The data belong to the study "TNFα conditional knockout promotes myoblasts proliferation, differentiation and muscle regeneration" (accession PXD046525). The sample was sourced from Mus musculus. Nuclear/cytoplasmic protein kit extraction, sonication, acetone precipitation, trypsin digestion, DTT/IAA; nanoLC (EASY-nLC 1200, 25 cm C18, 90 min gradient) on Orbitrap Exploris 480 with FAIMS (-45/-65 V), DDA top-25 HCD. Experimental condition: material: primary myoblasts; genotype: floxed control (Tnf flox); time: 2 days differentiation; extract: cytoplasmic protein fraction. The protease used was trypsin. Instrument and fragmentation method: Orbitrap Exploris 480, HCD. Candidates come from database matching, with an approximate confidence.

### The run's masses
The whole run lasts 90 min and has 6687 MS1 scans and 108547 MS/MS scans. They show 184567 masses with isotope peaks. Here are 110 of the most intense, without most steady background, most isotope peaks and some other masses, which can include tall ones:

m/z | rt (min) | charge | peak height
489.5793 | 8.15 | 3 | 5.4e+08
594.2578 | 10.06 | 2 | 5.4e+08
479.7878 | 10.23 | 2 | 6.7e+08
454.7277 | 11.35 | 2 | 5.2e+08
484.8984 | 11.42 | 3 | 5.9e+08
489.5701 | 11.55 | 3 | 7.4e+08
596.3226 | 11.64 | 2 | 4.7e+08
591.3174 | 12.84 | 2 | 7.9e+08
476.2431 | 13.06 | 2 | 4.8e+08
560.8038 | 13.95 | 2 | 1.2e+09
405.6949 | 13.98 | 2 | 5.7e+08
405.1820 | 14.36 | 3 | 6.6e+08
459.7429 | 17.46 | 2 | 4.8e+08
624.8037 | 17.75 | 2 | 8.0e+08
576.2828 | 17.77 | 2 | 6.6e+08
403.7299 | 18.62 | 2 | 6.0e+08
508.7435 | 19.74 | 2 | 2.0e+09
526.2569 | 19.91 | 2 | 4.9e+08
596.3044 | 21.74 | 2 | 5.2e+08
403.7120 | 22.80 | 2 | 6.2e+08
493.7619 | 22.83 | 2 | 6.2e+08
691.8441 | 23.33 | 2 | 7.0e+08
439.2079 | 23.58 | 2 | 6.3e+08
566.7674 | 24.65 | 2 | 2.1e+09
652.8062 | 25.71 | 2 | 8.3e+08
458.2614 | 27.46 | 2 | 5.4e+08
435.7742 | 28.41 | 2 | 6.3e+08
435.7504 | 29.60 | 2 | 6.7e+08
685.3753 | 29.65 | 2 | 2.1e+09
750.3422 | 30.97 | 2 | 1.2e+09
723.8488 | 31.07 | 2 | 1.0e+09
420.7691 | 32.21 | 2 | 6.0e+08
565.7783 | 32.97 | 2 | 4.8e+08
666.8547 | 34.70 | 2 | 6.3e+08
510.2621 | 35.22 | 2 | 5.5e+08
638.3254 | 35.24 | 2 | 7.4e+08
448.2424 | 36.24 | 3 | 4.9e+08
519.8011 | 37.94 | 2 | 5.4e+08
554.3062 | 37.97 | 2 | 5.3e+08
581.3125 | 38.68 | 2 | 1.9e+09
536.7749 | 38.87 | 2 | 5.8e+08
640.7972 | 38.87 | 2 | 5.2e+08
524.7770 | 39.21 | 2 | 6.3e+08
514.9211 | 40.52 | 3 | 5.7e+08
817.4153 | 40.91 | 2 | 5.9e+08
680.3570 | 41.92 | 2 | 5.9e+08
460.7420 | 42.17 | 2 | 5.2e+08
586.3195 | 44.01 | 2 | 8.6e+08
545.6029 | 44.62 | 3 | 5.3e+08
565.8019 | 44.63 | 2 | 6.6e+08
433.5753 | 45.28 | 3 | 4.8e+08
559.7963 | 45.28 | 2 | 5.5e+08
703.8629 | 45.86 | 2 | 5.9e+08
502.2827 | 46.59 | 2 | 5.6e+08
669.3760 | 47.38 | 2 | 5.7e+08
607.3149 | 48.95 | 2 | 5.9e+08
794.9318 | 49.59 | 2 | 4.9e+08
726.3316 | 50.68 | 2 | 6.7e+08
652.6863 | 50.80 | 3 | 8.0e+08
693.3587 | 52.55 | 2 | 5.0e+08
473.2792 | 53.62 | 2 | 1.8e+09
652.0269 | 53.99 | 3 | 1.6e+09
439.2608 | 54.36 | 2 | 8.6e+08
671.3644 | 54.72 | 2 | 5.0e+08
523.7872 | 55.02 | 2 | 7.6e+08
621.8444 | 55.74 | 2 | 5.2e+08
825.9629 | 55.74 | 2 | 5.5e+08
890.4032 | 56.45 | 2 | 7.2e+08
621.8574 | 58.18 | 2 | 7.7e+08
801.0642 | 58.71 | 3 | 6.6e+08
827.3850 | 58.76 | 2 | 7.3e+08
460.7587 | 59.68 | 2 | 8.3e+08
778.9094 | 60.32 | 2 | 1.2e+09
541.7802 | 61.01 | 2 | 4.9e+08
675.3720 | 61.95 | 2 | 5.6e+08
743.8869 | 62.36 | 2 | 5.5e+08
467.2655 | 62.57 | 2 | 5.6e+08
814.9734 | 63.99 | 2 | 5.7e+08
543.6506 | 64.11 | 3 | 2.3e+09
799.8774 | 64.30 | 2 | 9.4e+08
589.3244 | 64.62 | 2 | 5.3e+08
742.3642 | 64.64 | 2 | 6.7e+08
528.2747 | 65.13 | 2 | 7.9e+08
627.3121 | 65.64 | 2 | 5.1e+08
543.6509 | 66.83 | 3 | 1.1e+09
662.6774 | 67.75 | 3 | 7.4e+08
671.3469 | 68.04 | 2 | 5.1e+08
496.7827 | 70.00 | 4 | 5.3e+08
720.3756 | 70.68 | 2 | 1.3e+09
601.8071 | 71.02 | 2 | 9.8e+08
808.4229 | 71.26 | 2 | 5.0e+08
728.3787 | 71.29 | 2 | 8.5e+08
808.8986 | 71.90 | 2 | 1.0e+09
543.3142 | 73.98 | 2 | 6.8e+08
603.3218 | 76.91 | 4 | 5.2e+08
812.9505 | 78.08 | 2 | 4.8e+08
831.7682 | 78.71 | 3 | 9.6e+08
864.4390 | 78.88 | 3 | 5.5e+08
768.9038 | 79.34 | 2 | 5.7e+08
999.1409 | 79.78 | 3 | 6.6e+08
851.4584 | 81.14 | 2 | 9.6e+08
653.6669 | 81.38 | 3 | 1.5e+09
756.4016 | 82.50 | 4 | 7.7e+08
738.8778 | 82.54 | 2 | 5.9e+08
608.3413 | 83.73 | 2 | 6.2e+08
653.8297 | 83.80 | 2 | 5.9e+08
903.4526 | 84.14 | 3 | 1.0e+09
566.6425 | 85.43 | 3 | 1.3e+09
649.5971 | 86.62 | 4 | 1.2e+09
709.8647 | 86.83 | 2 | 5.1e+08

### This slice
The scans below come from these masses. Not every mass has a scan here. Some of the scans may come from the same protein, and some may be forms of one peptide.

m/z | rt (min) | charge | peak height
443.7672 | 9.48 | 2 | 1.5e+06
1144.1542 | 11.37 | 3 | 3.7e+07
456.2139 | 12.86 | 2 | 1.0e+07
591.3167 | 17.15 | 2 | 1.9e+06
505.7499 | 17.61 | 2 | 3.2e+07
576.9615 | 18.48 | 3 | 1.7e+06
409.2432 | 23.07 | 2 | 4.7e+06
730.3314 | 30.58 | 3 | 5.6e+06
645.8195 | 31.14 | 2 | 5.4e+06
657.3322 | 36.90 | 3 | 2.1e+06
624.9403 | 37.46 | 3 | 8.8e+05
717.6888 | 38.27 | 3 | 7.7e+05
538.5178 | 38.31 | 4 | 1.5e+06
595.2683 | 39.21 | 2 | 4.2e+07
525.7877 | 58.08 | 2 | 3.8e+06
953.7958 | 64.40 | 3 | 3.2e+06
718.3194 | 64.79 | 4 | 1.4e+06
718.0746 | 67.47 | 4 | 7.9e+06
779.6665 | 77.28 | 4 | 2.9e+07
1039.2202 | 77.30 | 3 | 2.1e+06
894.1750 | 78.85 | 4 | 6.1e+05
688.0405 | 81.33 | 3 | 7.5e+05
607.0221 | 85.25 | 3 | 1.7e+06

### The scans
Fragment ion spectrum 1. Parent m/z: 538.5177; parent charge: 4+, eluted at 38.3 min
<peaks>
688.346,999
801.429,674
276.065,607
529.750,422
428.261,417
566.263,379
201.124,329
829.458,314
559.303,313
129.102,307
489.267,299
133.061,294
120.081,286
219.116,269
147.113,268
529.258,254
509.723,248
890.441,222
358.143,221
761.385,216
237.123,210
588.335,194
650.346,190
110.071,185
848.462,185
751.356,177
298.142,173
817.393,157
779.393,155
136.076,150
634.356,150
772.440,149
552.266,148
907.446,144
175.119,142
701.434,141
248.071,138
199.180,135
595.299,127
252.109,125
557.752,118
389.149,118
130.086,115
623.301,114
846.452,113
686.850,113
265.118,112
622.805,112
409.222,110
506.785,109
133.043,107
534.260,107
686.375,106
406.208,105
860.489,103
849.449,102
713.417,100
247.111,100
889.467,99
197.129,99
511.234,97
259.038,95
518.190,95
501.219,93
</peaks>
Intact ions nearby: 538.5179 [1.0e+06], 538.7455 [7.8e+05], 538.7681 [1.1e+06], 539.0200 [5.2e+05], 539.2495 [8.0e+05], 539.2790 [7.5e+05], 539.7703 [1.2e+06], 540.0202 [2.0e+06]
First choice: NHEQDKEHLIQELNFEK
Certainty: 0.90
Also possible: none
Source protein: RB1-inducible coiled-coil protein 1 (Rb1cc1, Q9ESK9)
Interpreted peaks: 110.07 -> H immonium, 120.08 -> F immonium, 129.10 -> y1-H2O, 130.09 -> y1-NH3, 147.11 -> y1, 252.11 -> b2, 509.72 -> b8^2+, 534.26 -> precursor-NH3^4+, 557.75 -> b9-NH3^2+, 566.26 -> b9^2+, 622.81 -> b10^2+, 623.30 -> b10^2+ M+1, 650.35 -> y5, 751.36 -> b12^2+, 761.39 -> y6-H2O, 779.39 -> y6, 907.45 -> y7

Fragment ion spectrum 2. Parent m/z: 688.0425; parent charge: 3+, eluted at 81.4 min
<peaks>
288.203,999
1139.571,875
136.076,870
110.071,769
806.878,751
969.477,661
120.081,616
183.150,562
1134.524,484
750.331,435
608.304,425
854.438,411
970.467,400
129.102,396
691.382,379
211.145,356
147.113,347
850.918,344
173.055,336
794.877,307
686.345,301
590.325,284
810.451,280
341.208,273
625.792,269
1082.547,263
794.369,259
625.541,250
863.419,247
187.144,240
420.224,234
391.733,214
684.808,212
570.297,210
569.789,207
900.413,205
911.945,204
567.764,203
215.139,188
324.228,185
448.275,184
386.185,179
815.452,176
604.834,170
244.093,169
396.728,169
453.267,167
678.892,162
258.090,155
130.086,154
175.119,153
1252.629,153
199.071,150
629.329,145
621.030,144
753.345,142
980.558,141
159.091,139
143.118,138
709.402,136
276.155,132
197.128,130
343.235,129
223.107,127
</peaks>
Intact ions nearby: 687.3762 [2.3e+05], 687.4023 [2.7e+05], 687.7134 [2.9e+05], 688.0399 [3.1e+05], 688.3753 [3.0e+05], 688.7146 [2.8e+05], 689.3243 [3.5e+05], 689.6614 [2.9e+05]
First choice: PC[+57.0215]KPLLTLGLDYTGISWK
Certainty: 0.99
Also possible: none
Source protein: Xaa-Pro aminopeptidase 1 (Xpnpep1, Q6P1B1)
Interpreted peaks: 129.10 -> y1-H2O, 130.09 -> y1-NH3, 136.08 -> Y immonium, 147.11 -> y1, 159.09 -> W immonium, 258.09 -> b2, 324.23 -> int(PLL), 386.19 -> b3, 396.73 -> b7-H2O^2+, 420.22 -> y3, 453.27 -> b8-H2O^2+, 590.33 -> y5, 604.83 -> b11^2+, 691.38 -> y6, 709.40 -> b6, 810.45 -> b7, 854.44 -> y7, 969.48 -> y8, 980.56 -> b9, 1082.55 -> y9, 1139.57 -> y10

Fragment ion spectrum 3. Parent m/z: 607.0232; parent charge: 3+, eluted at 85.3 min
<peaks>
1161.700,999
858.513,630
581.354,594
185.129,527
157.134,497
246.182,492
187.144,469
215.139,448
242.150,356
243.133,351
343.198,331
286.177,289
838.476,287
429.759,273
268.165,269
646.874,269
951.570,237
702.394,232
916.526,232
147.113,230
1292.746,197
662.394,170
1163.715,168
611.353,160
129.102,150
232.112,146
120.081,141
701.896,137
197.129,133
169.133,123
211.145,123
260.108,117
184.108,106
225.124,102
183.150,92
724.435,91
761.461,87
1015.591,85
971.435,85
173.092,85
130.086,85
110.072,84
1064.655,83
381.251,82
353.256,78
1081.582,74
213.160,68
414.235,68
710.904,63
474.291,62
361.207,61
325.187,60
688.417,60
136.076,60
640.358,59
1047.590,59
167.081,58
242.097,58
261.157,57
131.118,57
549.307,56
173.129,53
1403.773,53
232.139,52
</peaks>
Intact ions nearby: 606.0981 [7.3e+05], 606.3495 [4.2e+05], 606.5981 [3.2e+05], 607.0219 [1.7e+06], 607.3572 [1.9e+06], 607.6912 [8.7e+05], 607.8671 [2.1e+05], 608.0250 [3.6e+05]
First choice: IATLQMPLLNLHLDVK
Certainty: 0.99
Also possible: none
Source protein: COMM domain-containing protein 8 (Commd8, Q9CZG3)
Interpreted peaks: 110.07 -> H immonium, 129.10 -> y1-H2O, 130.09 -> y1-NH3, 147.11 -> y1, 157.13 -> a2, 173.09 -> int(AT), 183.15 -> int(PL-CO), 185.13 -> b2, 187.14 -> int(TL-CO), 197.13 -> int(TL-H2O), 211.15 -> int(PL), 215.14 -> int(TL), 232.11 -> int(QM-CO), 242.15 -> int(LQ), 246.18 -> y2, 260.11 -> int(QM), 268.17 -> b3-H2O, 286.18 -> b3, 343.20 -> y3-H2O, 361.21 -> y3, 381.25 -> b4-H2O, 414.24 -> int(ATLQ), 474.29 -> y4, 581.35 -> y10^2+, 611.35 -> y5, 646.87 -> y11^2+, 688.42 -> int(PLLNLH), 701.90 -> y12-H2O^2+, 702.39 -> y12-NH3^2+, 710.90 -> y12^2+, 724.44 -> y6, 838.48 -> y7, 951.57 -> y8, 1064.66 -> y9, 1161.70 -> y10, 1292.75 -> y11, 1403.77 -> y12-NH3
Likely interfering peptide: ELLPVLISAMK (2+), giving 243.13 -> b2, 549.31 -> y5, 662.39 -> y6, 761.46 -> y7, 858.51 -> y8

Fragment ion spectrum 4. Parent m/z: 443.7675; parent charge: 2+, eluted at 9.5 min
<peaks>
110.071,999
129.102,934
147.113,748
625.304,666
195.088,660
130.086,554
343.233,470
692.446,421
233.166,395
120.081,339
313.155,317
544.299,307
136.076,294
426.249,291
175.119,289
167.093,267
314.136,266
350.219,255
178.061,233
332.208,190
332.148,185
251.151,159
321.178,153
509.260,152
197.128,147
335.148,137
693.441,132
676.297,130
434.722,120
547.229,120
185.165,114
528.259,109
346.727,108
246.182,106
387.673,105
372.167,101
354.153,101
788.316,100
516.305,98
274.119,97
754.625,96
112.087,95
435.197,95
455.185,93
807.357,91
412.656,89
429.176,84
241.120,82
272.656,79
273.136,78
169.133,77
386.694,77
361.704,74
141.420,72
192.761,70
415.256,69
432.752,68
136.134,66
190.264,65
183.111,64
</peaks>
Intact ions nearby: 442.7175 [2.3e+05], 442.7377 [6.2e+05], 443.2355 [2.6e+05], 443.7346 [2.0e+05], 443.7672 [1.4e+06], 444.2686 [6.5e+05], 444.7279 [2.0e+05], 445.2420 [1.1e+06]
First choice: GHHLVPVK
Certainty: 0.98
Also possible: none
Source protein: Xaa-Pro aminopeptidase 1 (Xpnpep1, Q6P1B1)
Interpreted peaks: 110.07 -> H immonium, 129.10 -> y1-H2O, 130.09 -> y1-NH3, 147.11 -> y1, 167.09 -> a2, 169.13 -> int(VP-CO), 195.09 -> b2, 197.13 -> int(VP), 246.18 -> y2, 251.15 -> int(HL), 272.66 -> b5^2+, 314.14 -> b3-H2O, 321.18 -> b6^2+, 332.15 -> b3, 343.23 -> y3, 346.73 -> y6^2+, 350.22 -> int(HLV), 361.70 -> b7-H2O^2+, 415.26 -> y7^2+, 516.31 -> a5, 544.30 -> b5, 692.45 -> y6

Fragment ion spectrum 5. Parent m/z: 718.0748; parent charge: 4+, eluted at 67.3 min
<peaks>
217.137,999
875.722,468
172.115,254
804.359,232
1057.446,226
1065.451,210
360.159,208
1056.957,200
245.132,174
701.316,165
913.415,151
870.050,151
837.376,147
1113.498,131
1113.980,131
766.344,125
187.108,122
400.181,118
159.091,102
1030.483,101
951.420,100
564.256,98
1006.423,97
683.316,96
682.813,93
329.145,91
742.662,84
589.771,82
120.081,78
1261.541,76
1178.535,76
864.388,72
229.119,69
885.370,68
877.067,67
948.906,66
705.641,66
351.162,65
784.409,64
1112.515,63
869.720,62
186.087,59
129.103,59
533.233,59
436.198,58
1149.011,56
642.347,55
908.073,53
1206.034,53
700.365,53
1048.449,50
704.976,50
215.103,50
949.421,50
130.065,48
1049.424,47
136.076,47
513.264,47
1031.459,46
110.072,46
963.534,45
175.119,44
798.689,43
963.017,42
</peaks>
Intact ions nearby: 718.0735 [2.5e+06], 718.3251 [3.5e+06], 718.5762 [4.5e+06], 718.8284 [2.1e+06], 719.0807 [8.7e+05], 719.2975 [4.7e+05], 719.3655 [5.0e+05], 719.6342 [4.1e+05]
First choice: MIDVNALTDKEC[+57.0215]DWLNSYHQTC[+57.0215]R
Certainty: 0.99
Also possible: none
Source protein: Xaa-Pro aminopeptidase 1 (Xpnpep1, Q6P1B1)
Interpreted peaks: 110.07 -> H immonium, 136.08 -> Y immonium, 159.09 -> W immonium, 175.12 -> y1, 186.09 -> int(NA), 187.11 -> int(DV-CO), 215.10 -> int(DV), 217.14 -> a2, 229.12 -> int(ID), 245.13 -> b2, 329.15 -> int(DVN), 351.16 -> y5^2+, 360.16 -> b3, 400.18 -> int(DVNA), 436.20 -> y3, 533.23 -> y8^2+, 564.26 -> y4, 589.77 -> y9^2+, 682.81 -> y10^2+, 683.32 -> y5-H2O, 701.32 -> y5, 704.98 -> y16^3+, 742.66 -> y17^3+, 766.34 -> y18^3+, 804.36 -> y19^3+, 837.38 -> y20^3+, 864.39 -> y6, 875.72 -> y21^3+, 913.42 -> y22^3+, 948.91 -> y14^2+, 951.42 -> y7, 1006.42 -> y15^2+, 1048.45 -> y16-NH3^2+, 1056.96 -> y16^2+, 1065.45 -> y8, 1113.50 -> y17^2+, 1149.01 -> y18^2+, 1178.54 -> y9, 1206.03 -> y19^2+

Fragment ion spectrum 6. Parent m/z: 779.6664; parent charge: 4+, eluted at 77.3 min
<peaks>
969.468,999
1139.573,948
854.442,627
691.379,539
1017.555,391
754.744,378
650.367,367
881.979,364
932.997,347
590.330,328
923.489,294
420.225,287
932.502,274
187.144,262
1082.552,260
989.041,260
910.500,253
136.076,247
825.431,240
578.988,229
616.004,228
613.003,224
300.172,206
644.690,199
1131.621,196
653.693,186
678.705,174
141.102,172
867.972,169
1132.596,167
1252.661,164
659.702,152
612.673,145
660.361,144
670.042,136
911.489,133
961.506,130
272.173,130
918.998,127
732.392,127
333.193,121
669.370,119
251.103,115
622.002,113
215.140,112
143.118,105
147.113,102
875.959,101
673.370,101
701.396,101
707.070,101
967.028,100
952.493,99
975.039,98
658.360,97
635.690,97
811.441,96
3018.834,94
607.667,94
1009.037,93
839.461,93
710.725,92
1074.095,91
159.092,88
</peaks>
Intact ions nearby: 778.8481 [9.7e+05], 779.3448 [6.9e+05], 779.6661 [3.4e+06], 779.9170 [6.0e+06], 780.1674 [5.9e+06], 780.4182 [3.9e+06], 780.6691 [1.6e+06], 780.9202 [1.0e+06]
Relative to scan 2, the neutral mass is about 1053.53 Da heavier. Shared peaks include that scan's y1, y3, y5, y6, y7, y8, y9 and y10.
First choice: IWTDRPERPC[+57.0215]KPLLTLGLDYTGISWK
Certainty: 0.99
Also possible: none
Source protein: Xaa-Pro aminopeptidase 1 (Xpnpep1, Q6P1B1)
Interpreted peaks: 136.08 -> Y immonium, 147.11 -> y1, 159.09 -> W immonium, 187.14 -> int(LT-CO), 215.14 -> int(LT), 272.17 -> a2, 300.17 -> b2, 333.19 -> y2, 420.23 -> y3, 590.33 -> y5, 622.00 -> b15^3+, 659.70 -> b16^3+, 673.37 -> y6-H2O, 678.71 -> b17^3+, 691.38 -> y6, 754.74 -> b19^3+, 825.43 -> b13^2+, 854.44 -> y7, 881.98 -> b14^2+, 923.49 -> b15-H2O^2+, 932.50 -> b15^2+, 933.00 -> b15^2+ M+1, 969.47 -> y8, 989.04 -> b16^2+, 1009.04 -> b17-NH3^2+, 1017.56 -> b17^2+, 1074.10 -> b18^2+, 1082.55 -> y9, 1139.57 -> y10, 1252.66 -> y11

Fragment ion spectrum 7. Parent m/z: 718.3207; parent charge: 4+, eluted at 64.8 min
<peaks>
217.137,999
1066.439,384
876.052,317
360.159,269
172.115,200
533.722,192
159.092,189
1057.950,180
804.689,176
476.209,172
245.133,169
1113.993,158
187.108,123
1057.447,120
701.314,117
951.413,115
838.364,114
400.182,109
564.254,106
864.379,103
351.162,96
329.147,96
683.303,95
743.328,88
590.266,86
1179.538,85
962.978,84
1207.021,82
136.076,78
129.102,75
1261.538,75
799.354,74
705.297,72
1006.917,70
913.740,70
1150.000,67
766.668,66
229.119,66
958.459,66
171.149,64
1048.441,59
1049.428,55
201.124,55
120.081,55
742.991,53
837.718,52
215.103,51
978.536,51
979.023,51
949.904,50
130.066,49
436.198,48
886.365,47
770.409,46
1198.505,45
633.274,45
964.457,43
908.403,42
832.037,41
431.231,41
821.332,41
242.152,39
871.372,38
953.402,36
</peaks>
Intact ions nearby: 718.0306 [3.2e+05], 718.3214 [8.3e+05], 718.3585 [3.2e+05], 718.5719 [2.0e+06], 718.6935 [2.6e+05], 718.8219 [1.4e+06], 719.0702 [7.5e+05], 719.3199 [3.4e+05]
Against scan 5, the neutral mass is about 0.98 Da heavier. The peaks in common include that scan's b2, b3, y3, y4, y5, y5^2+, y6 and y7. Moved by the same mass, divided by the ion's charge: that scan's y8 to 1066.44, y8^2+ to 533.72, y9 to 1179.54, y9^2+ to 590.27, y10^2+ to 683.30.
First choice: MIDVNALTDKEC[+57.0215]DWLN[+0.9840]SYHQTC[+57.0215]R
Certainty: 0.99
Also possible: none
Source protein: Xaa-Pro aminopeptidase 1 (Xpnpep1, Q6P1B1)
Interpreted peaks: 136.08 -> Y immonium, 159.09 -> W immonium, 187.11 -> int(DV-CO), 201.12 -> int(ID-CO), 215.10 -> int(DV), 217.14 -> a2, 229.12 -> int(ID), 245.13 -> b2, 329.15 -> int(DVN), 351.16 -> y5^2+, 360.16 -> b3, 400.18 -> int(DVNA), 436.20 -> y3, 476.21 -> y7^2+, 533.72 -> y8^2+, 564.25 -> y4, 590.27 -> y9^2+, 633.27 -> y14^3+, 683.30 -> y10^2+, 701.31 -> y5, 705.30 -> y16^3+, 742.99 -> y17^3+, 743.33 -> y17^3+ M+1, 766.67 -> y18^3+, 804.69 -> y19^3+, 837.72 -> y20^3+, 864.38 -> y6, 876.05 -> y21^3+, 913.74 -> y22^3+, 951.41 -> y7, 1006.92 -> y15^2+, 1048.44 -> y8-H2O, 1049.43 -> y8-NH3, 1057.45 -> y16^2+, 1057.95 -> y16^2+ M+1, 1066.44 -> y8, 1113.99 -> y17^2+, 1179.54 -> y9

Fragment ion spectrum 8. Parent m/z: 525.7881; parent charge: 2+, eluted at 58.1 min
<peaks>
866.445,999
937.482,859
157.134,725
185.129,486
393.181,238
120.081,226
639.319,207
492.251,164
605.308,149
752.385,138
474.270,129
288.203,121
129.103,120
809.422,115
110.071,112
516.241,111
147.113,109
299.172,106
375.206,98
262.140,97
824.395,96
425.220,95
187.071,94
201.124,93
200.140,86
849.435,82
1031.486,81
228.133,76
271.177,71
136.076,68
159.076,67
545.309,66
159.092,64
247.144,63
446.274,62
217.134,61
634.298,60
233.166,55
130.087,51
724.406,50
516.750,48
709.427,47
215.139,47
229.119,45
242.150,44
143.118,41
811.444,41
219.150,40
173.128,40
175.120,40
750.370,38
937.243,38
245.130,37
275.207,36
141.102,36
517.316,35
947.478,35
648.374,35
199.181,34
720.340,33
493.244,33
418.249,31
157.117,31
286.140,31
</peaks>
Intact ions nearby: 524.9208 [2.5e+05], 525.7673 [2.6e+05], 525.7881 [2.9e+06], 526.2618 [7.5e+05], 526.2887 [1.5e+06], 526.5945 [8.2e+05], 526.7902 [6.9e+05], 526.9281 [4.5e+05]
First choice: IAGGLFVMDK
Certainty: 0.99
Also possible: none
Source protein: Polypeptide N-acetylgalactosaminyltransferase 2 (Galnt2, Q6PB93)
Interpreted peaks: 120.08 -> F immonium, 129.10 -> y1-H2O, 130.09 -> y1-NH3, 147.11 -> y1, 157.13 -> a2, 185.13 -> b2, 219.15 -> int(FV-CO), 228.13 -> int(GGL), 242.15 -> b3, 247.14 -> int(FV), 262.14 -> y2, 271.18 -> a4, 299.17 -> b4, 375.21 -> int(GGLF), 393.18 -> y3, 492.25 -> y4, 639.32 -> y5, 809.42 -> y7, 866.45 -> y8, 937.48 -> y9

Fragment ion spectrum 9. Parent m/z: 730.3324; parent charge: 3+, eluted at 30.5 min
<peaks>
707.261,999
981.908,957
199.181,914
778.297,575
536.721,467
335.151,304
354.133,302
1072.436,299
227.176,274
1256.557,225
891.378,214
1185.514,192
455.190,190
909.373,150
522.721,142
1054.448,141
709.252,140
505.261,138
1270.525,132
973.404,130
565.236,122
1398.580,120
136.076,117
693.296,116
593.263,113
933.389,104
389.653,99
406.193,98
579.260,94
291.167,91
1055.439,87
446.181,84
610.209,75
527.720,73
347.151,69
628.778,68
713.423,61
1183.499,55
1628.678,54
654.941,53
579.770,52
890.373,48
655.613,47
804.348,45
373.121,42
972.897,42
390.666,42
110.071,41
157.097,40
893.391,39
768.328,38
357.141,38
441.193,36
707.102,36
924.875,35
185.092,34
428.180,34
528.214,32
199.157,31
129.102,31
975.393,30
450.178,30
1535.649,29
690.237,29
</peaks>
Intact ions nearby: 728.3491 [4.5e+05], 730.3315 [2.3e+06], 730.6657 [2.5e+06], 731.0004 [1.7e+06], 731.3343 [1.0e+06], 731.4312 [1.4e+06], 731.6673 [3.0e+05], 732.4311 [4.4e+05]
First choice: IIPSGDAHQSEYIAPC[+57.0215]DC[+57.0215]R
Certainty: 0.99
Also possible: none
Source protein: Xaa-Pro aminopeptidase 1 (Xpnpep1, Q6P1B1)
Interpreted peaks: 110.07 -> H immonium, 136.08 -> Y immonium, 157.10 -> int(PS-CO), 185.09 -> int(PS), 199.18 -> a2, 227.18 -> b2, 335.15 -> y2, 354.13 -> y5^2+, 357.14 -> int(PSGD), 373.12 -> int(PC[+57.0215]D), 389.65 -> y6^2+, 428.18 -> int(PSGDA), 450.18 -> y3, 565.24 -> int(PSGDAH), 610.21 -> y4, 654.94 -> y17^3+, 690.24 -> y5-NH3, 707.26 -> y5, 768.33 -> y12^2+, 778.30 -> y6, 891.38 -> y7, 924.88 -> y16-NH3^2+, 933.39 -> y16^2+, 972.90 -> y17-H2O^2+, 973.40 -> y17-NH3^2+, 981.91 -> y17^2+, 1054.45 -> y8, 1183.50 -> y9, 1270.53 -> y10, 1398.58 -> y11, 1535.65 -> y12

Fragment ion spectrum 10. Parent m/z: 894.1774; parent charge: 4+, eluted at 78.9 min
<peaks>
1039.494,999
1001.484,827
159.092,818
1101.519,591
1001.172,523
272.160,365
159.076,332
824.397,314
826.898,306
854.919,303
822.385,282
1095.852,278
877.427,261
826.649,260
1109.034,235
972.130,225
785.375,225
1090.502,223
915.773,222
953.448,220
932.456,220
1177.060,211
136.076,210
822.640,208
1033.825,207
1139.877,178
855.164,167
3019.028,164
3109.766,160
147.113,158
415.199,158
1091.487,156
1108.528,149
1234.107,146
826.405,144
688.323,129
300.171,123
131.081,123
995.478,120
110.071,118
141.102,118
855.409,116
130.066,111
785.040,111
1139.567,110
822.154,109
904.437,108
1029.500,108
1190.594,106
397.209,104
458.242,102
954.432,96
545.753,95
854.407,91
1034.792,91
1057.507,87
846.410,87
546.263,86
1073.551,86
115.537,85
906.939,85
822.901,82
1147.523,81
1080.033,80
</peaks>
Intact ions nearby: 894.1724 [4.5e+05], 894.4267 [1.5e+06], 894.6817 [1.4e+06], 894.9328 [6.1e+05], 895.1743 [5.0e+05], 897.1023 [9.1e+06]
First choice: SALWDSGLDYLHGTGHGVGSFLNVHEGPCGISYK
Certainty: 0.90
Also possible: none
Source protein: Xaa-Pro aminopeptidase 1 (Xpnpep1, Q6P1B1)
Interpreted peaks: 110.07 -> H immonium, 131.08 -> a2, 136.08 -> Y immonium, 147.11 -> y1, 159.08 -> b2, 159.09 -> W immonium, 272.16 -> b3, 300.17 -> int(LW), 397.21 -> y3, 415.20 -> int(LWD), 458.24 -> b4, 545.75 -> y10^2+, 785.04 -> y23^3+, 785.38 -> y23^3+ M+1, 824.40 -> y8, 854.41 -> y16^2+, 932.46 -> y18^2+, 953.45 -> y9, 972.13 -> y28^3+, 1029.50 -> y20^2+, 1039.49 -> y30^3+, 1080.03 -> y21^2+, 1090.50 -> y10, 1101.52 -> y31^3+, 1108.53 -> y22^2+, 1109.03 -> y22^2+ M+1, 1177.06 -> y23^2+, 1234.11 -> b24-NH3^2+

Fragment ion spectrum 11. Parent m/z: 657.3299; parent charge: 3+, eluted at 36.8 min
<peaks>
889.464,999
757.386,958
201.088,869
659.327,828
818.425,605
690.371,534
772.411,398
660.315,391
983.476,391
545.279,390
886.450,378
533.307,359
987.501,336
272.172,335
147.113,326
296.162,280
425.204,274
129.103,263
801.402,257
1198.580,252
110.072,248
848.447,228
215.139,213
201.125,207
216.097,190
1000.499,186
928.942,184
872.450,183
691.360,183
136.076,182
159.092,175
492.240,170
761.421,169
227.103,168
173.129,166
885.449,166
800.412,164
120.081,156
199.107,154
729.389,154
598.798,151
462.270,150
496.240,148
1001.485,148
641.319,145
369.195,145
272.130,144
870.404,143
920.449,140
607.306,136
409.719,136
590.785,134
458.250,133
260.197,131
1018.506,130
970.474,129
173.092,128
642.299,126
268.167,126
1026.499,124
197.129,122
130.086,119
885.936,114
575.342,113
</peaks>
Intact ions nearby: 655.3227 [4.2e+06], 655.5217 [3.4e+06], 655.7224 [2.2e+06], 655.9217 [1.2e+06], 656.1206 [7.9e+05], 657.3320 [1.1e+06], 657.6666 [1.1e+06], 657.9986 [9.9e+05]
First choice: LSSRPSEPETNLNSWPR
Certainty: 0.99
Also possible: none
Source protein: Phosphatase and actin regulator 4 (Phactr4, Q501J7)
Interpreted peaks: 159.09 -> W immonium, 173.13 -> a2, 201.13 -> b2, 272.17 -> y2, 458.25 -> y3, 492.24 -> b9^2+, 545.28 -> y4, 590.79 -> b11-H2O^2+, 598.80 -> y10-NH3^2+, 607.31 -> y10^2+, 641.32 -> y5-H2O, 642.30 -> y5-NH3, 659.33 -> y5, 729.39 -> a7, 757.39 -> b7, 772.41 -> y6, 885.45 -> y15^2+, 886.45 -> y7, 920.45 -> y16-NH3^2+, 928.94 -> y16^2+, 970.47 -> y8-NH3, 983.48 -> b9, 987.50 -> y8, 1198.58 -> b11

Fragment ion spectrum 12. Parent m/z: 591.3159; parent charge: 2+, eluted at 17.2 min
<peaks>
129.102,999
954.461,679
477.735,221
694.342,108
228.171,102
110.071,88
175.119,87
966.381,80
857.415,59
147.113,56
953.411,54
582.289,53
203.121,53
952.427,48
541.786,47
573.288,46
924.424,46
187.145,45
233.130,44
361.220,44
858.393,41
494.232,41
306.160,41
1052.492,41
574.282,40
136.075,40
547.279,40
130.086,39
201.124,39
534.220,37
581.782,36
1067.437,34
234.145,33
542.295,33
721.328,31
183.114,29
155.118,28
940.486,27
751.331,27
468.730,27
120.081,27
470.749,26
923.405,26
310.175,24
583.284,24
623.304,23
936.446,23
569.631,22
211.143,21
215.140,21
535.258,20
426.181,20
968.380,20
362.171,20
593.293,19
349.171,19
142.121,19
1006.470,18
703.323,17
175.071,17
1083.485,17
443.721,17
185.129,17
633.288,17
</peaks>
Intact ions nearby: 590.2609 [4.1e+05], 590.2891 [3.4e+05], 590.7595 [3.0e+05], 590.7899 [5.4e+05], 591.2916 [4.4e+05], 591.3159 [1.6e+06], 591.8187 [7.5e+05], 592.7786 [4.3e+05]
First choice: VKPYTVEMSK
Certainty: 0.99
Also possible: none
Source protein: COMM domain-containing protein 8 (Commd8, Q9CZG3)
Interpreted peaks: 129.10 -> y1-H2O, 130.09 -> y1-NH3, 136.08 -> Y immonium, 147.11 -> y1, 211.14 -> b2-NH3, 228.17 -> b2, 234.15 -> y2, 362.17 -> int(PYT), 468.73 -> y8-H2O^2+, 477.74 -> y8^2+, 494.23 -> y4, 541.79 -> y9^2+, 593.29 -> y5, 694.34 -> y6, 721.33 -> int(PYTVEM), 857.42 -> y7, 936.45 -> y8-H2O, 954.46 -> y8

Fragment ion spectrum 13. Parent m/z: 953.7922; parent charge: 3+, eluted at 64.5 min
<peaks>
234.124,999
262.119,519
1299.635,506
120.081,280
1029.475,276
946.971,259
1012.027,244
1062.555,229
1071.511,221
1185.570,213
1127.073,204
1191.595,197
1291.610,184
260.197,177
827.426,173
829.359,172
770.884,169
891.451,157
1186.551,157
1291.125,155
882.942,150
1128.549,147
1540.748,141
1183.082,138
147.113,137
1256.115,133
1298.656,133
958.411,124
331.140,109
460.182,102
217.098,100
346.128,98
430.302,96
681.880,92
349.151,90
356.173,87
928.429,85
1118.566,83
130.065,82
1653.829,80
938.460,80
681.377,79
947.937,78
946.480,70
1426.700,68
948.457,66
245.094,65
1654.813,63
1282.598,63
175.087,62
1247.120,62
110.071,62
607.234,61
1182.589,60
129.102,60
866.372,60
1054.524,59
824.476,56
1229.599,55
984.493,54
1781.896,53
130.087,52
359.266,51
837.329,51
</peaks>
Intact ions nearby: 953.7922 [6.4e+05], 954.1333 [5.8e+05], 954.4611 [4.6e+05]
First choice: NFSEEETLQQLNQLNSC[+57.0215]HQEAVLK
Certainty: 0.99
Also possible: none
Source protein: COMM domain-containing protein 8 (Commd8, Q9CZG3)
Interpreted peaks: 110.07 -> H immonium, 120.08 -> F immonium, 129.10 -> y1-H2O, 130.09 -> y1-NH3, 147.11 -> y1, 234.12 -> a2, 245.09 -> b2-NH3, 260.20 -> y2, 262.12 -> b2, 331.14 -> b3-H2O, 349.15 -> b3, 359.27 -> y3, 430.30 -> y4, 460.18 -> b4-H2O, 607.23 -> b5, 770.88 -> y13^2+, 824.48 -> y7, 827.43 -> y14^2+, 837.33 -> b7, 882.94 -> y15-NH3^2+, 891.45 -> y15^2+, 946.48 -> y16-H2O^2+, 946.97 -> y16-NH3^2+, 984.49 -> y8, 1012.03 -> y17^2+, 1062.56 -> y18^2+, 1071.51 -> y9, 1118.57 -> y19-NH3^2+, 1127.07 -> y19^2+, 1182.59 -> y20-H2O^2+, 1183.08 -> y20-NH3^2+, 1185.57 -> y10, 1191.60 -> y20^2+, 1247.12 -> y21-H2O^2+, 1256.12 -> y21^2+, 1291.13 -> y22-NH3^2+, 1298.66 -> y11, 1299.64 -> y22^2+, 1426.70 -> y12, 1540.75 -> y13, 1653.83 -> y14, 1781.90 -> y15

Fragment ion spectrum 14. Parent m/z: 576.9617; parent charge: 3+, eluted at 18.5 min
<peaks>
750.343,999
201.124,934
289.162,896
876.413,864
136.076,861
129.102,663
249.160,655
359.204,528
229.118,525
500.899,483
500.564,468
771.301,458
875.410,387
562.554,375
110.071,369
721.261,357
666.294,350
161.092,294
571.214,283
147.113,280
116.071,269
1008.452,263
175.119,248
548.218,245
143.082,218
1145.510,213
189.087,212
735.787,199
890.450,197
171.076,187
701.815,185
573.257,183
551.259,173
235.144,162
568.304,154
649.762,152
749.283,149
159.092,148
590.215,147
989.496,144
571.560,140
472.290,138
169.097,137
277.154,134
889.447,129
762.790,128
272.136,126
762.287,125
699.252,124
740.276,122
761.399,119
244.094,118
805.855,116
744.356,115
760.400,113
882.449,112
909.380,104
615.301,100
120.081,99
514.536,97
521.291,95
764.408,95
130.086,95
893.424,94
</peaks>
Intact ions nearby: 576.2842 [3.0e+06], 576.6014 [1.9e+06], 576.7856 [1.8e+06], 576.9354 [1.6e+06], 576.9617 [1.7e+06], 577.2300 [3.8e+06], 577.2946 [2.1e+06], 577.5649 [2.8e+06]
First choice: KIQDQSFGESHIPSR
Certainty: 0.90
Also possible: none
Source protein: Phosphatase and actin regulator 4 (Phactr4, Q501J7)
Interpreted peaks: 110.07 -> H immonium, 120.08 -> F immonium, 175.12 -> y1, 359.20 -> y3, 472.29 -> y4, 744.36 -> y13^2+, 882.45 -> y8

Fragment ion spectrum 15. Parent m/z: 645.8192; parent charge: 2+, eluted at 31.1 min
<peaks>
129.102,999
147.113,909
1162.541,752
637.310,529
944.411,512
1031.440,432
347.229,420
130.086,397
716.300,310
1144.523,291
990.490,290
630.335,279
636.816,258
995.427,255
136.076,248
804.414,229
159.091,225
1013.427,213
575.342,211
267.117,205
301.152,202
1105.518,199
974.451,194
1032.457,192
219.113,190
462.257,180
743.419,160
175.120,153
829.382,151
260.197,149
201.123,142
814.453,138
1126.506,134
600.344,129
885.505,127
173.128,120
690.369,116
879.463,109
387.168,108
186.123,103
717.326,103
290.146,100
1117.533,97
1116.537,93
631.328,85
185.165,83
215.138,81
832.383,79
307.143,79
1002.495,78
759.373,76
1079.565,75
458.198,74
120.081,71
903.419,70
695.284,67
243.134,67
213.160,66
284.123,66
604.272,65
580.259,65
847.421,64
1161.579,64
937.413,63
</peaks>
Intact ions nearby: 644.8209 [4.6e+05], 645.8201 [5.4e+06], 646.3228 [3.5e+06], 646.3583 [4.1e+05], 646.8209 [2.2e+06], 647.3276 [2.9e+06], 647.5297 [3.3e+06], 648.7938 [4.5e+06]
First choice: KGDWNDIDSIK
Certainty: 0.99
Also possible: none
Source protein: Polypeptide N-acetylgalactosaminyltransferase 2 (Galnt2, Q6PB93)
Interpreted peaks: 129.10 -> y1-H2O, 130.09 -> y1-NH3, 147.11 -> y1, 159.09 -> W immonium, 173.13 -> int(SI-CO), 186.12 -> b2, 201.12 -> int(SI), 260.20 -> y2, 284.12 -> b3-NH3, 301.15 -> b3, 347.23 -> y3, 462.26 -> y4, 575.34 -> y5, 636.82 -> precursor-H2O^2+, 637.31 -> precursor-NH3^2+, 690.37 -> y6, 716.30 -> b6, 804.41 -> y7, 829.38 -> b7, 944.41 -> b8, 990.49 -> y8, 1013.43 -> b9-H2O, 1031.44 -> b9, 1105.52 -> y9, 1116.54 -> a10, 1117.53 -> a10 M+1, 1144.52 -> b10, 1162.54 -> y10

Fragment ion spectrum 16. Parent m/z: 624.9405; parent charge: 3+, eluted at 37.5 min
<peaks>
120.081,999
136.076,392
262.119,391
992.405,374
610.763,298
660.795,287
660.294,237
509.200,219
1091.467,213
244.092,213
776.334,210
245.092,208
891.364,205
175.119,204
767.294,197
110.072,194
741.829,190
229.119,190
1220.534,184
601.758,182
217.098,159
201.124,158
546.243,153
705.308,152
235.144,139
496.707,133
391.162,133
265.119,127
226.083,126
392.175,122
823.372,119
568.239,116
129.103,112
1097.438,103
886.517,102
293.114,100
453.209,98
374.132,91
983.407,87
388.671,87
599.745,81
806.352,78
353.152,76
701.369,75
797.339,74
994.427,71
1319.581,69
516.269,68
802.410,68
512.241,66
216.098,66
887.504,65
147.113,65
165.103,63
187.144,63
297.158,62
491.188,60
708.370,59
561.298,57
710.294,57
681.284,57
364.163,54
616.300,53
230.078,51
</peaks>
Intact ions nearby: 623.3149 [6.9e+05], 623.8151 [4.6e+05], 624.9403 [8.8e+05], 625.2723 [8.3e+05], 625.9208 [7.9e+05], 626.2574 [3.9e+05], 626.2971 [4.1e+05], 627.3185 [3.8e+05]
First choice: FNEYVEVTDAHDYDR
Certainty: 0.99
Also possible: none
Source protein: Phosphatase and actin regulator 4 (Phactr4, Q501J7)
Interpreted peaks: 110.07 -> H immonium, 120.08 -> F immonium, 136.08 -> Y immonium, 175.12 -> y1, 201.12 -> int(VT), 216.10 -> int(NE-CO), 226.08 -> int(NE-H2O), 229.12 -> int(VE), 244.09 -> int(NE), 245.09 -> b2-NH3, 262.12 -> b2, 265.12 -> int(EY-CO), 293.11 -> int(EY), 353.15 -> y5^2+, 374.13 -> b3-NH3, 388.67 -> y6^2+, 391.16 -> b3, 453.21 -> y3, 496.71 -> y8^2+, 546.24 -> y9^2+, 568.24 -> y4, 601.76 -> y10-H2O^2+, 610.76 -> y10^2+, 660.29 -> y11^2+, 660.80 -> y11^2+ M+1, 741.83 -> y12^2+, 776.33 -> y6, 797.34 -> y13-H2O^2+, 806.35 -> y13^2+, 891.36 -> y7, 992.41 -> y8, 1091.47 -> y9, 1220.53 -> y10, 1319.58 -> y11

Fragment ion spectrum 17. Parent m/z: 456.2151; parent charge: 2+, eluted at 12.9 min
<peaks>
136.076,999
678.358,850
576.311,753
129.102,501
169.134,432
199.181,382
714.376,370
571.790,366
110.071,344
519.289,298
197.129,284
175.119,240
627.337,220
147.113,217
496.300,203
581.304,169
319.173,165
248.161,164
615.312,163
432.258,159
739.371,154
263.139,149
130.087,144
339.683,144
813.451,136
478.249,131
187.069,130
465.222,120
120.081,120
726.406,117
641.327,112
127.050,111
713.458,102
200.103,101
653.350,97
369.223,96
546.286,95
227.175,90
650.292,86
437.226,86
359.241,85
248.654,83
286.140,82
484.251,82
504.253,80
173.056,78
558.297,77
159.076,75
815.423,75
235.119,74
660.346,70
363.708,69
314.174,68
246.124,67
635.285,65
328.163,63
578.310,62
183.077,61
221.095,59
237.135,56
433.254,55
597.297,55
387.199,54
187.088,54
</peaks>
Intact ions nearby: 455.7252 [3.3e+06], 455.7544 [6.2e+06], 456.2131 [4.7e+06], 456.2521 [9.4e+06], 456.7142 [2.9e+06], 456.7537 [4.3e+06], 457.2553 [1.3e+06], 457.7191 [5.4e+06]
First choice: GDYGSLSGR
Certainty: 0.99
Also possible: none
Source protein: Cathepsin Z (Ctsz, Q9WUU7)
Interpreted peaks: 136.08 -> Y immonium, 173.06 -> b2, 175.12 -> y1, 319.17 -> y3, 432.26 -> y4, 519.29 -> y5, 558.30 -> y6-H2O, 576.31 -> y6, 739.37 -> y7

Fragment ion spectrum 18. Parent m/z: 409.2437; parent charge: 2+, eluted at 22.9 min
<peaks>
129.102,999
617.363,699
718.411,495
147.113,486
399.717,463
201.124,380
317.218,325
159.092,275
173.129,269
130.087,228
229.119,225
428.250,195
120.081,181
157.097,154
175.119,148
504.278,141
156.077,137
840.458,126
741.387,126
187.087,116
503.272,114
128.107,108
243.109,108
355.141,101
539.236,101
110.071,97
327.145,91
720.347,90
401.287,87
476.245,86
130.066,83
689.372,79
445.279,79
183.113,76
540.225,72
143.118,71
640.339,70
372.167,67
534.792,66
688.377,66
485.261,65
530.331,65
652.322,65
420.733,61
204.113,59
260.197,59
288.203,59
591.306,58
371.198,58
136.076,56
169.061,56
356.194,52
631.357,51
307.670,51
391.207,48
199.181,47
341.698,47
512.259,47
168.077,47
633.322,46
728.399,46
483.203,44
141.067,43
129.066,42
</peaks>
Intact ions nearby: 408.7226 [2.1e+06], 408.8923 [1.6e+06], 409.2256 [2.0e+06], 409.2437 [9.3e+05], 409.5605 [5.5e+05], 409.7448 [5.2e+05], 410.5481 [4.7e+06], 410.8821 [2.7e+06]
First choice: VTSELLR
Certainty: 0.95
Also possible: none
Source protein: Xaa-Pro aminopeptidase 1 (Xpnpep1, Q6P1B1)
Interpreted peaks: 173.13 -> a2, 175.12 -> y1, 183.11 -> b2-H2O, 201.12 -> b2, 288.20 -> y2, 401.29 -> y3, 530.33 -> y4, 617.36 -> y5, 718.41 -> y6

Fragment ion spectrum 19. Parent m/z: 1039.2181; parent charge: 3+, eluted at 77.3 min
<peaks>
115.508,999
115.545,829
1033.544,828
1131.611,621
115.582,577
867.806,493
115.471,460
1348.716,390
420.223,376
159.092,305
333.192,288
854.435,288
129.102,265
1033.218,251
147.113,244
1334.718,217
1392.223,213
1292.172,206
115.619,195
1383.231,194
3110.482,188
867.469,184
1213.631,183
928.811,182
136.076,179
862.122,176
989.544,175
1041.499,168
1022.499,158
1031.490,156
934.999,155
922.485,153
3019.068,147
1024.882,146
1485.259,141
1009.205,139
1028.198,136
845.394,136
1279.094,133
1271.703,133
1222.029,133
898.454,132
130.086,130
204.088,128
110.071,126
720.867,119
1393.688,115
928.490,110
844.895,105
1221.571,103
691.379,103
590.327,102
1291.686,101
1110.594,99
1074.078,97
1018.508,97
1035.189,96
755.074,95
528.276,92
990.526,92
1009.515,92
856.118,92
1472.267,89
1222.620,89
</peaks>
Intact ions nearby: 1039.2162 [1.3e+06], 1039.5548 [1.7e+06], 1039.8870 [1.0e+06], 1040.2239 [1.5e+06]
The same neutral mass as scan 6, in a different charge state and at about the same time. Recurring here: that scan's b18^2+, y1, y2, y3, y5, y6 and y7.
First choice: IWTDRPERPC[+57.0215]KPLLTLGLDYTGISWK
Certainty: 0.90
Also possible: none
Source protein: Xaa-Pro aminopeptidase 1 (Xpnpep1, Q6P1B1)
Interpreted peaks: 129.10 -> y1-H2O, 130.09 -> y1-NH3, 136.08 -> Y immonium, 147.11 -> y1, 159.09 -> W immonium, 333.19 -> y2, 420.22 -> y3, 590.33 -> y5, 691.38 -> y6, 854.44 -> y7, 898.45 -> b7, 1033.22 -> precursor-H2O^3+, 1033.54 -> precursor-NH3^3+, 1074.08 -> b18^2+, 1131.61 -> b19^2+, 1213.63 -> y21-H2O^2+, 1291.69 -> y22-H2O^2+, 1292.17 -> b22^2+, 1348.72 -> b23^2+, 1383.23 -> b24-H2O^2+, 1392.22 -> b24^2+, 1485.26 -> b25^2+

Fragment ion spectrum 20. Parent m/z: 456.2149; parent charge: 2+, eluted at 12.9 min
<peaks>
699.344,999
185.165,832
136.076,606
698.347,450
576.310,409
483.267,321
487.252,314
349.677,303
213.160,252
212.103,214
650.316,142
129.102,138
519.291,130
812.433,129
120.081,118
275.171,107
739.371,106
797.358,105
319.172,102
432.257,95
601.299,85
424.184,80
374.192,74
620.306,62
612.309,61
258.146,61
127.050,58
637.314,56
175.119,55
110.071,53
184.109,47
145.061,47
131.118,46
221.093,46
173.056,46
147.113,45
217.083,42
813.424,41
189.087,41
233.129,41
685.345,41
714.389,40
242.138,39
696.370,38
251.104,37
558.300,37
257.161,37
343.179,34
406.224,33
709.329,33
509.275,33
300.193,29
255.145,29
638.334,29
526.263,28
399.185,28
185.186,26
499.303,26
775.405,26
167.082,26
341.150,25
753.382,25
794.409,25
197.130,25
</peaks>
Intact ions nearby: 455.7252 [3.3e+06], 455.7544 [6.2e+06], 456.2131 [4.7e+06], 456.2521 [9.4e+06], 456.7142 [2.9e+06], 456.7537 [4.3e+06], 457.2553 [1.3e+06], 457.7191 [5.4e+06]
The same precursor as scan 17 and at about the same time. The peaks in common include that scan's b2, y1, y3, y4, y5, y6 and y7.
First choice: GDYGSLSGR
Certainty: 0.99
Also possible: none
Source protein: Cathepsin Z (Ctsz, Q9WUU7)
Interpreted peaks: 136.08 -> Y immonium, 145.06 -> a2, 173.06 -> b2, 175.12 -> y1, 258.15 -> int(GSL), 319.17 -> y3, 432.26 -> y4, 519.29 -> y5, 558.30 -> y6-H2O, 576.31 -> y6, 739.37 -> y7

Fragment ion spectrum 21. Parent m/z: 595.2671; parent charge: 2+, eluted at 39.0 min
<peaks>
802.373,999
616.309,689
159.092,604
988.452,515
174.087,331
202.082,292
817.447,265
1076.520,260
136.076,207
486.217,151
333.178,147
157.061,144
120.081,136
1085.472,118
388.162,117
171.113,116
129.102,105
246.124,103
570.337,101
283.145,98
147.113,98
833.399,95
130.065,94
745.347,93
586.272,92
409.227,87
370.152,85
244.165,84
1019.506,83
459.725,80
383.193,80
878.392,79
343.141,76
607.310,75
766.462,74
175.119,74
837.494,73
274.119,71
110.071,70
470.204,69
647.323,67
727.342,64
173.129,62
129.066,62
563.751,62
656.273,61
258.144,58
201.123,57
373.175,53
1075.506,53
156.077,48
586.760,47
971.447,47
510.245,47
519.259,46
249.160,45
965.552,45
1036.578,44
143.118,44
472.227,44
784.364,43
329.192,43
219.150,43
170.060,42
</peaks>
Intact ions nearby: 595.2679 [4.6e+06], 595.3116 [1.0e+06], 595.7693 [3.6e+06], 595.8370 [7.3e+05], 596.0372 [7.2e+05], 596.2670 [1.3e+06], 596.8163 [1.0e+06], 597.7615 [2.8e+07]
First choice: NSWGEPWGEK
Certainty: 0.99
Also possible: none
Source protein: Cathepsin Z (Ctsz, Q9WUU7)
Interpreted peaks: 129.10 -> y1-H2O, 147.11 -> y1, 159.09 -> W immonium, 174.09 -> a2, 202.08 -> b2, 246.12 -> int(SW-CO), 258.14 -> y2-H2O, 274.12 -> int(SW), 333.18 -> y3, 370.15 -> b3-H2O, 388.16 -> b3, 470.20 -> int(WGEP), 486.22 -> y8-NH3^2+, 519.26 -> y4, 586.76 -> precursor-NH3^2+, 616.31 -> y5, 727.34 -> y6-H2O, 745.35 -> y6, 784.36 -> y7-H2O, 802.37 -> y7, 988.45 -> y8

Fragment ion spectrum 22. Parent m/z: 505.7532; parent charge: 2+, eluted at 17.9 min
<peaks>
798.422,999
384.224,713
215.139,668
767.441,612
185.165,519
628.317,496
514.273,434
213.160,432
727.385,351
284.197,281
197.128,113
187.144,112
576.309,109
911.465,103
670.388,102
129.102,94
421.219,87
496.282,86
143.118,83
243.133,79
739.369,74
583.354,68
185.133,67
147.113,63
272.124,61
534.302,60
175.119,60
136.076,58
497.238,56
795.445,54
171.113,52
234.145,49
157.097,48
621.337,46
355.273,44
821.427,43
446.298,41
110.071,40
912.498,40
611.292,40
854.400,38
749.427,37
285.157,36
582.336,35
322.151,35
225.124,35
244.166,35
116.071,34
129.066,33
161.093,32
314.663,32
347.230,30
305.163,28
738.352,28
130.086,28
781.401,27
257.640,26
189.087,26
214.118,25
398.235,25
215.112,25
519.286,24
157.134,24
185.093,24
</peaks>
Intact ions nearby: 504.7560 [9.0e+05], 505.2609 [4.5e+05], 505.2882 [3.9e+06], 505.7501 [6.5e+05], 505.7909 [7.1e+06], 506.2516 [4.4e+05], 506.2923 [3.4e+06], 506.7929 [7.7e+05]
Relative to scan 17, this peptide measures about 99.08 Da heavier. Recurring here: scan 17's y1, y5, y6 and y7. Shifted by that mass: scan 17's b2 to 272.12 (b3 here).
First choice: VGDYGSLSGR
Certainty: 0.90
Also possible: none
Source protein: Cathepsin Z (Ctsz, Q9WUU7)
Interpreted peaks: 129.10 -> a2, 136.08 -> Y immonium, 157.10 -> b2, 175.12 -> y1, 215.11 -> y2-NH3, 272.12 -> b3, 497.24 -> precursor-NH3^2+, 519.29 -> y5, 576.31 -> y6, 739.37 -> y7, 854.40 -> y8
Likely interfering peptide: EIPSHVLSK (2+), giving 147.11 -> y1, 234.15 -> y2, 243.13 -> b2, 347.23 -> y3, 446.30 -> y4, 583.35 -> y5, 670.39 -> y6, 767.44 -> y7

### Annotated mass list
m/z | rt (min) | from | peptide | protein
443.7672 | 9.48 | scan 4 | GHHLVPVK | Xpnpep1
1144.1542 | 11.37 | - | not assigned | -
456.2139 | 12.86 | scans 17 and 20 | GDYGSLSGR | Ctsz
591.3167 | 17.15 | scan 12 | VKPYTVEMSK | Commd8
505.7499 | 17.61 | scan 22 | VGDYGSLSGR | Ctsz
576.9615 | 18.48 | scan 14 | KIQDQSFGESHIPSR | Phactr4
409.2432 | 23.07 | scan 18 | VTSELLR | Xpnpep1
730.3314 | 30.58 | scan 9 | IIPSGDAHQSEYIAPC[+57.0215]DC[+57.0215]R | Xpnpep1
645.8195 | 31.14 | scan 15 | KGDWNDIDSIK | Galnt2
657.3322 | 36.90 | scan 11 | LSSRPSEPETNLNSWPR | Phactr4
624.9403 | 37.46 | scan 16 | FNEYVEVTDAHDYDR | Phactr4
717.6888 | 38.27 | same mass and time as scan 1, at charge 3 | NHEQDKEHLIQELNFEK | Rb1cc1
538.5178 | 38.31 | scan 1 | NHEQDKEHLIQELNFEK | Rb1cc1
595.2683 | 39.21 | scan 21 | NSWGEPWGEK | Ctsz
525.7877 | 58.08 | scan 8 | IAGGLFVMDK | Galnt2
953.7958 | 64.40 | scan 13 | NFSEEETLQQLNQLNSC[+57.0215]HQEAVLK | Commd8
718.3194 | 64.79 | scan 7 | MIDVNALTDKEC[+57.0215]DWLN[+0.9840]SYHQTC[+57.0215]R | Xpnpep1
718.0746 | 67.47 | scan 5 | MIDVNALTDKEC[+57.0215]DWLNSYHQTC[+57.0215]R | Xpnpep1
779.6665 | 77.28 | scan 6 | IWTDRPERPC[+57.0215]KPLLTLGLDYTGISWK | Xpnpep1
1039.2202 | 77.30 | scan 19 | IWTDRPERPC[+57.0215]KPLLTLGLDYTGISWK | Xpnpep1
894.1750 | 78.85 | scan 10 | SALWDSGLDYLHGTGHGVGSFLNVHEGPCGISYK | Xpnpep1
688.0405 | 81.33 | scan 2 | PC[+57.0215]KPLLTLGLDYTGISWK | Xpnpep1
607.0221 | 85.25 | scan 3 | IATLQMPLLNLHLDVK | Commd8

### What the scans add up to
- Scans 2, 4, 5, 6, 7, 9, 10, 18 and 19: 7 peptides of Xaa-Pro aminopeptidase 1 (Xpnpep1, Q6P1B1). These scans cover residues 5-11, 31-49, 140-147, 154-179, 474-507 and 571-593 of its 623 residues.
- Scans 3, 12 and 13: 3 peptides of COMM domain-containing protein 8 (Commd8, Q9CZG3). These scans cover residues 69-92, 133-148 and 153-162 of its 183 residues.
- Scans 8 and 15: 2 peptides of Polypeptide N-acetylgalactosaminyltransferase 2 (Galnt2, Q6PB93). These scans cover residues 41-51 and 305-314 of its 570 residues.
- Scans 11, 14 and 16: 3 peptides of Phosphatase and actin regulator 4 (Phactr4, Q501J7). These scans cover residues 390-404, 544-560 and 636-650 of its 694 residues.
- Scans 17, 20, 21 and 22: 3 peptides of Cathepsin Z (Ctsz, Q9WUU7). These scans cover residues 192-201 and 264-273 of its 306 residues.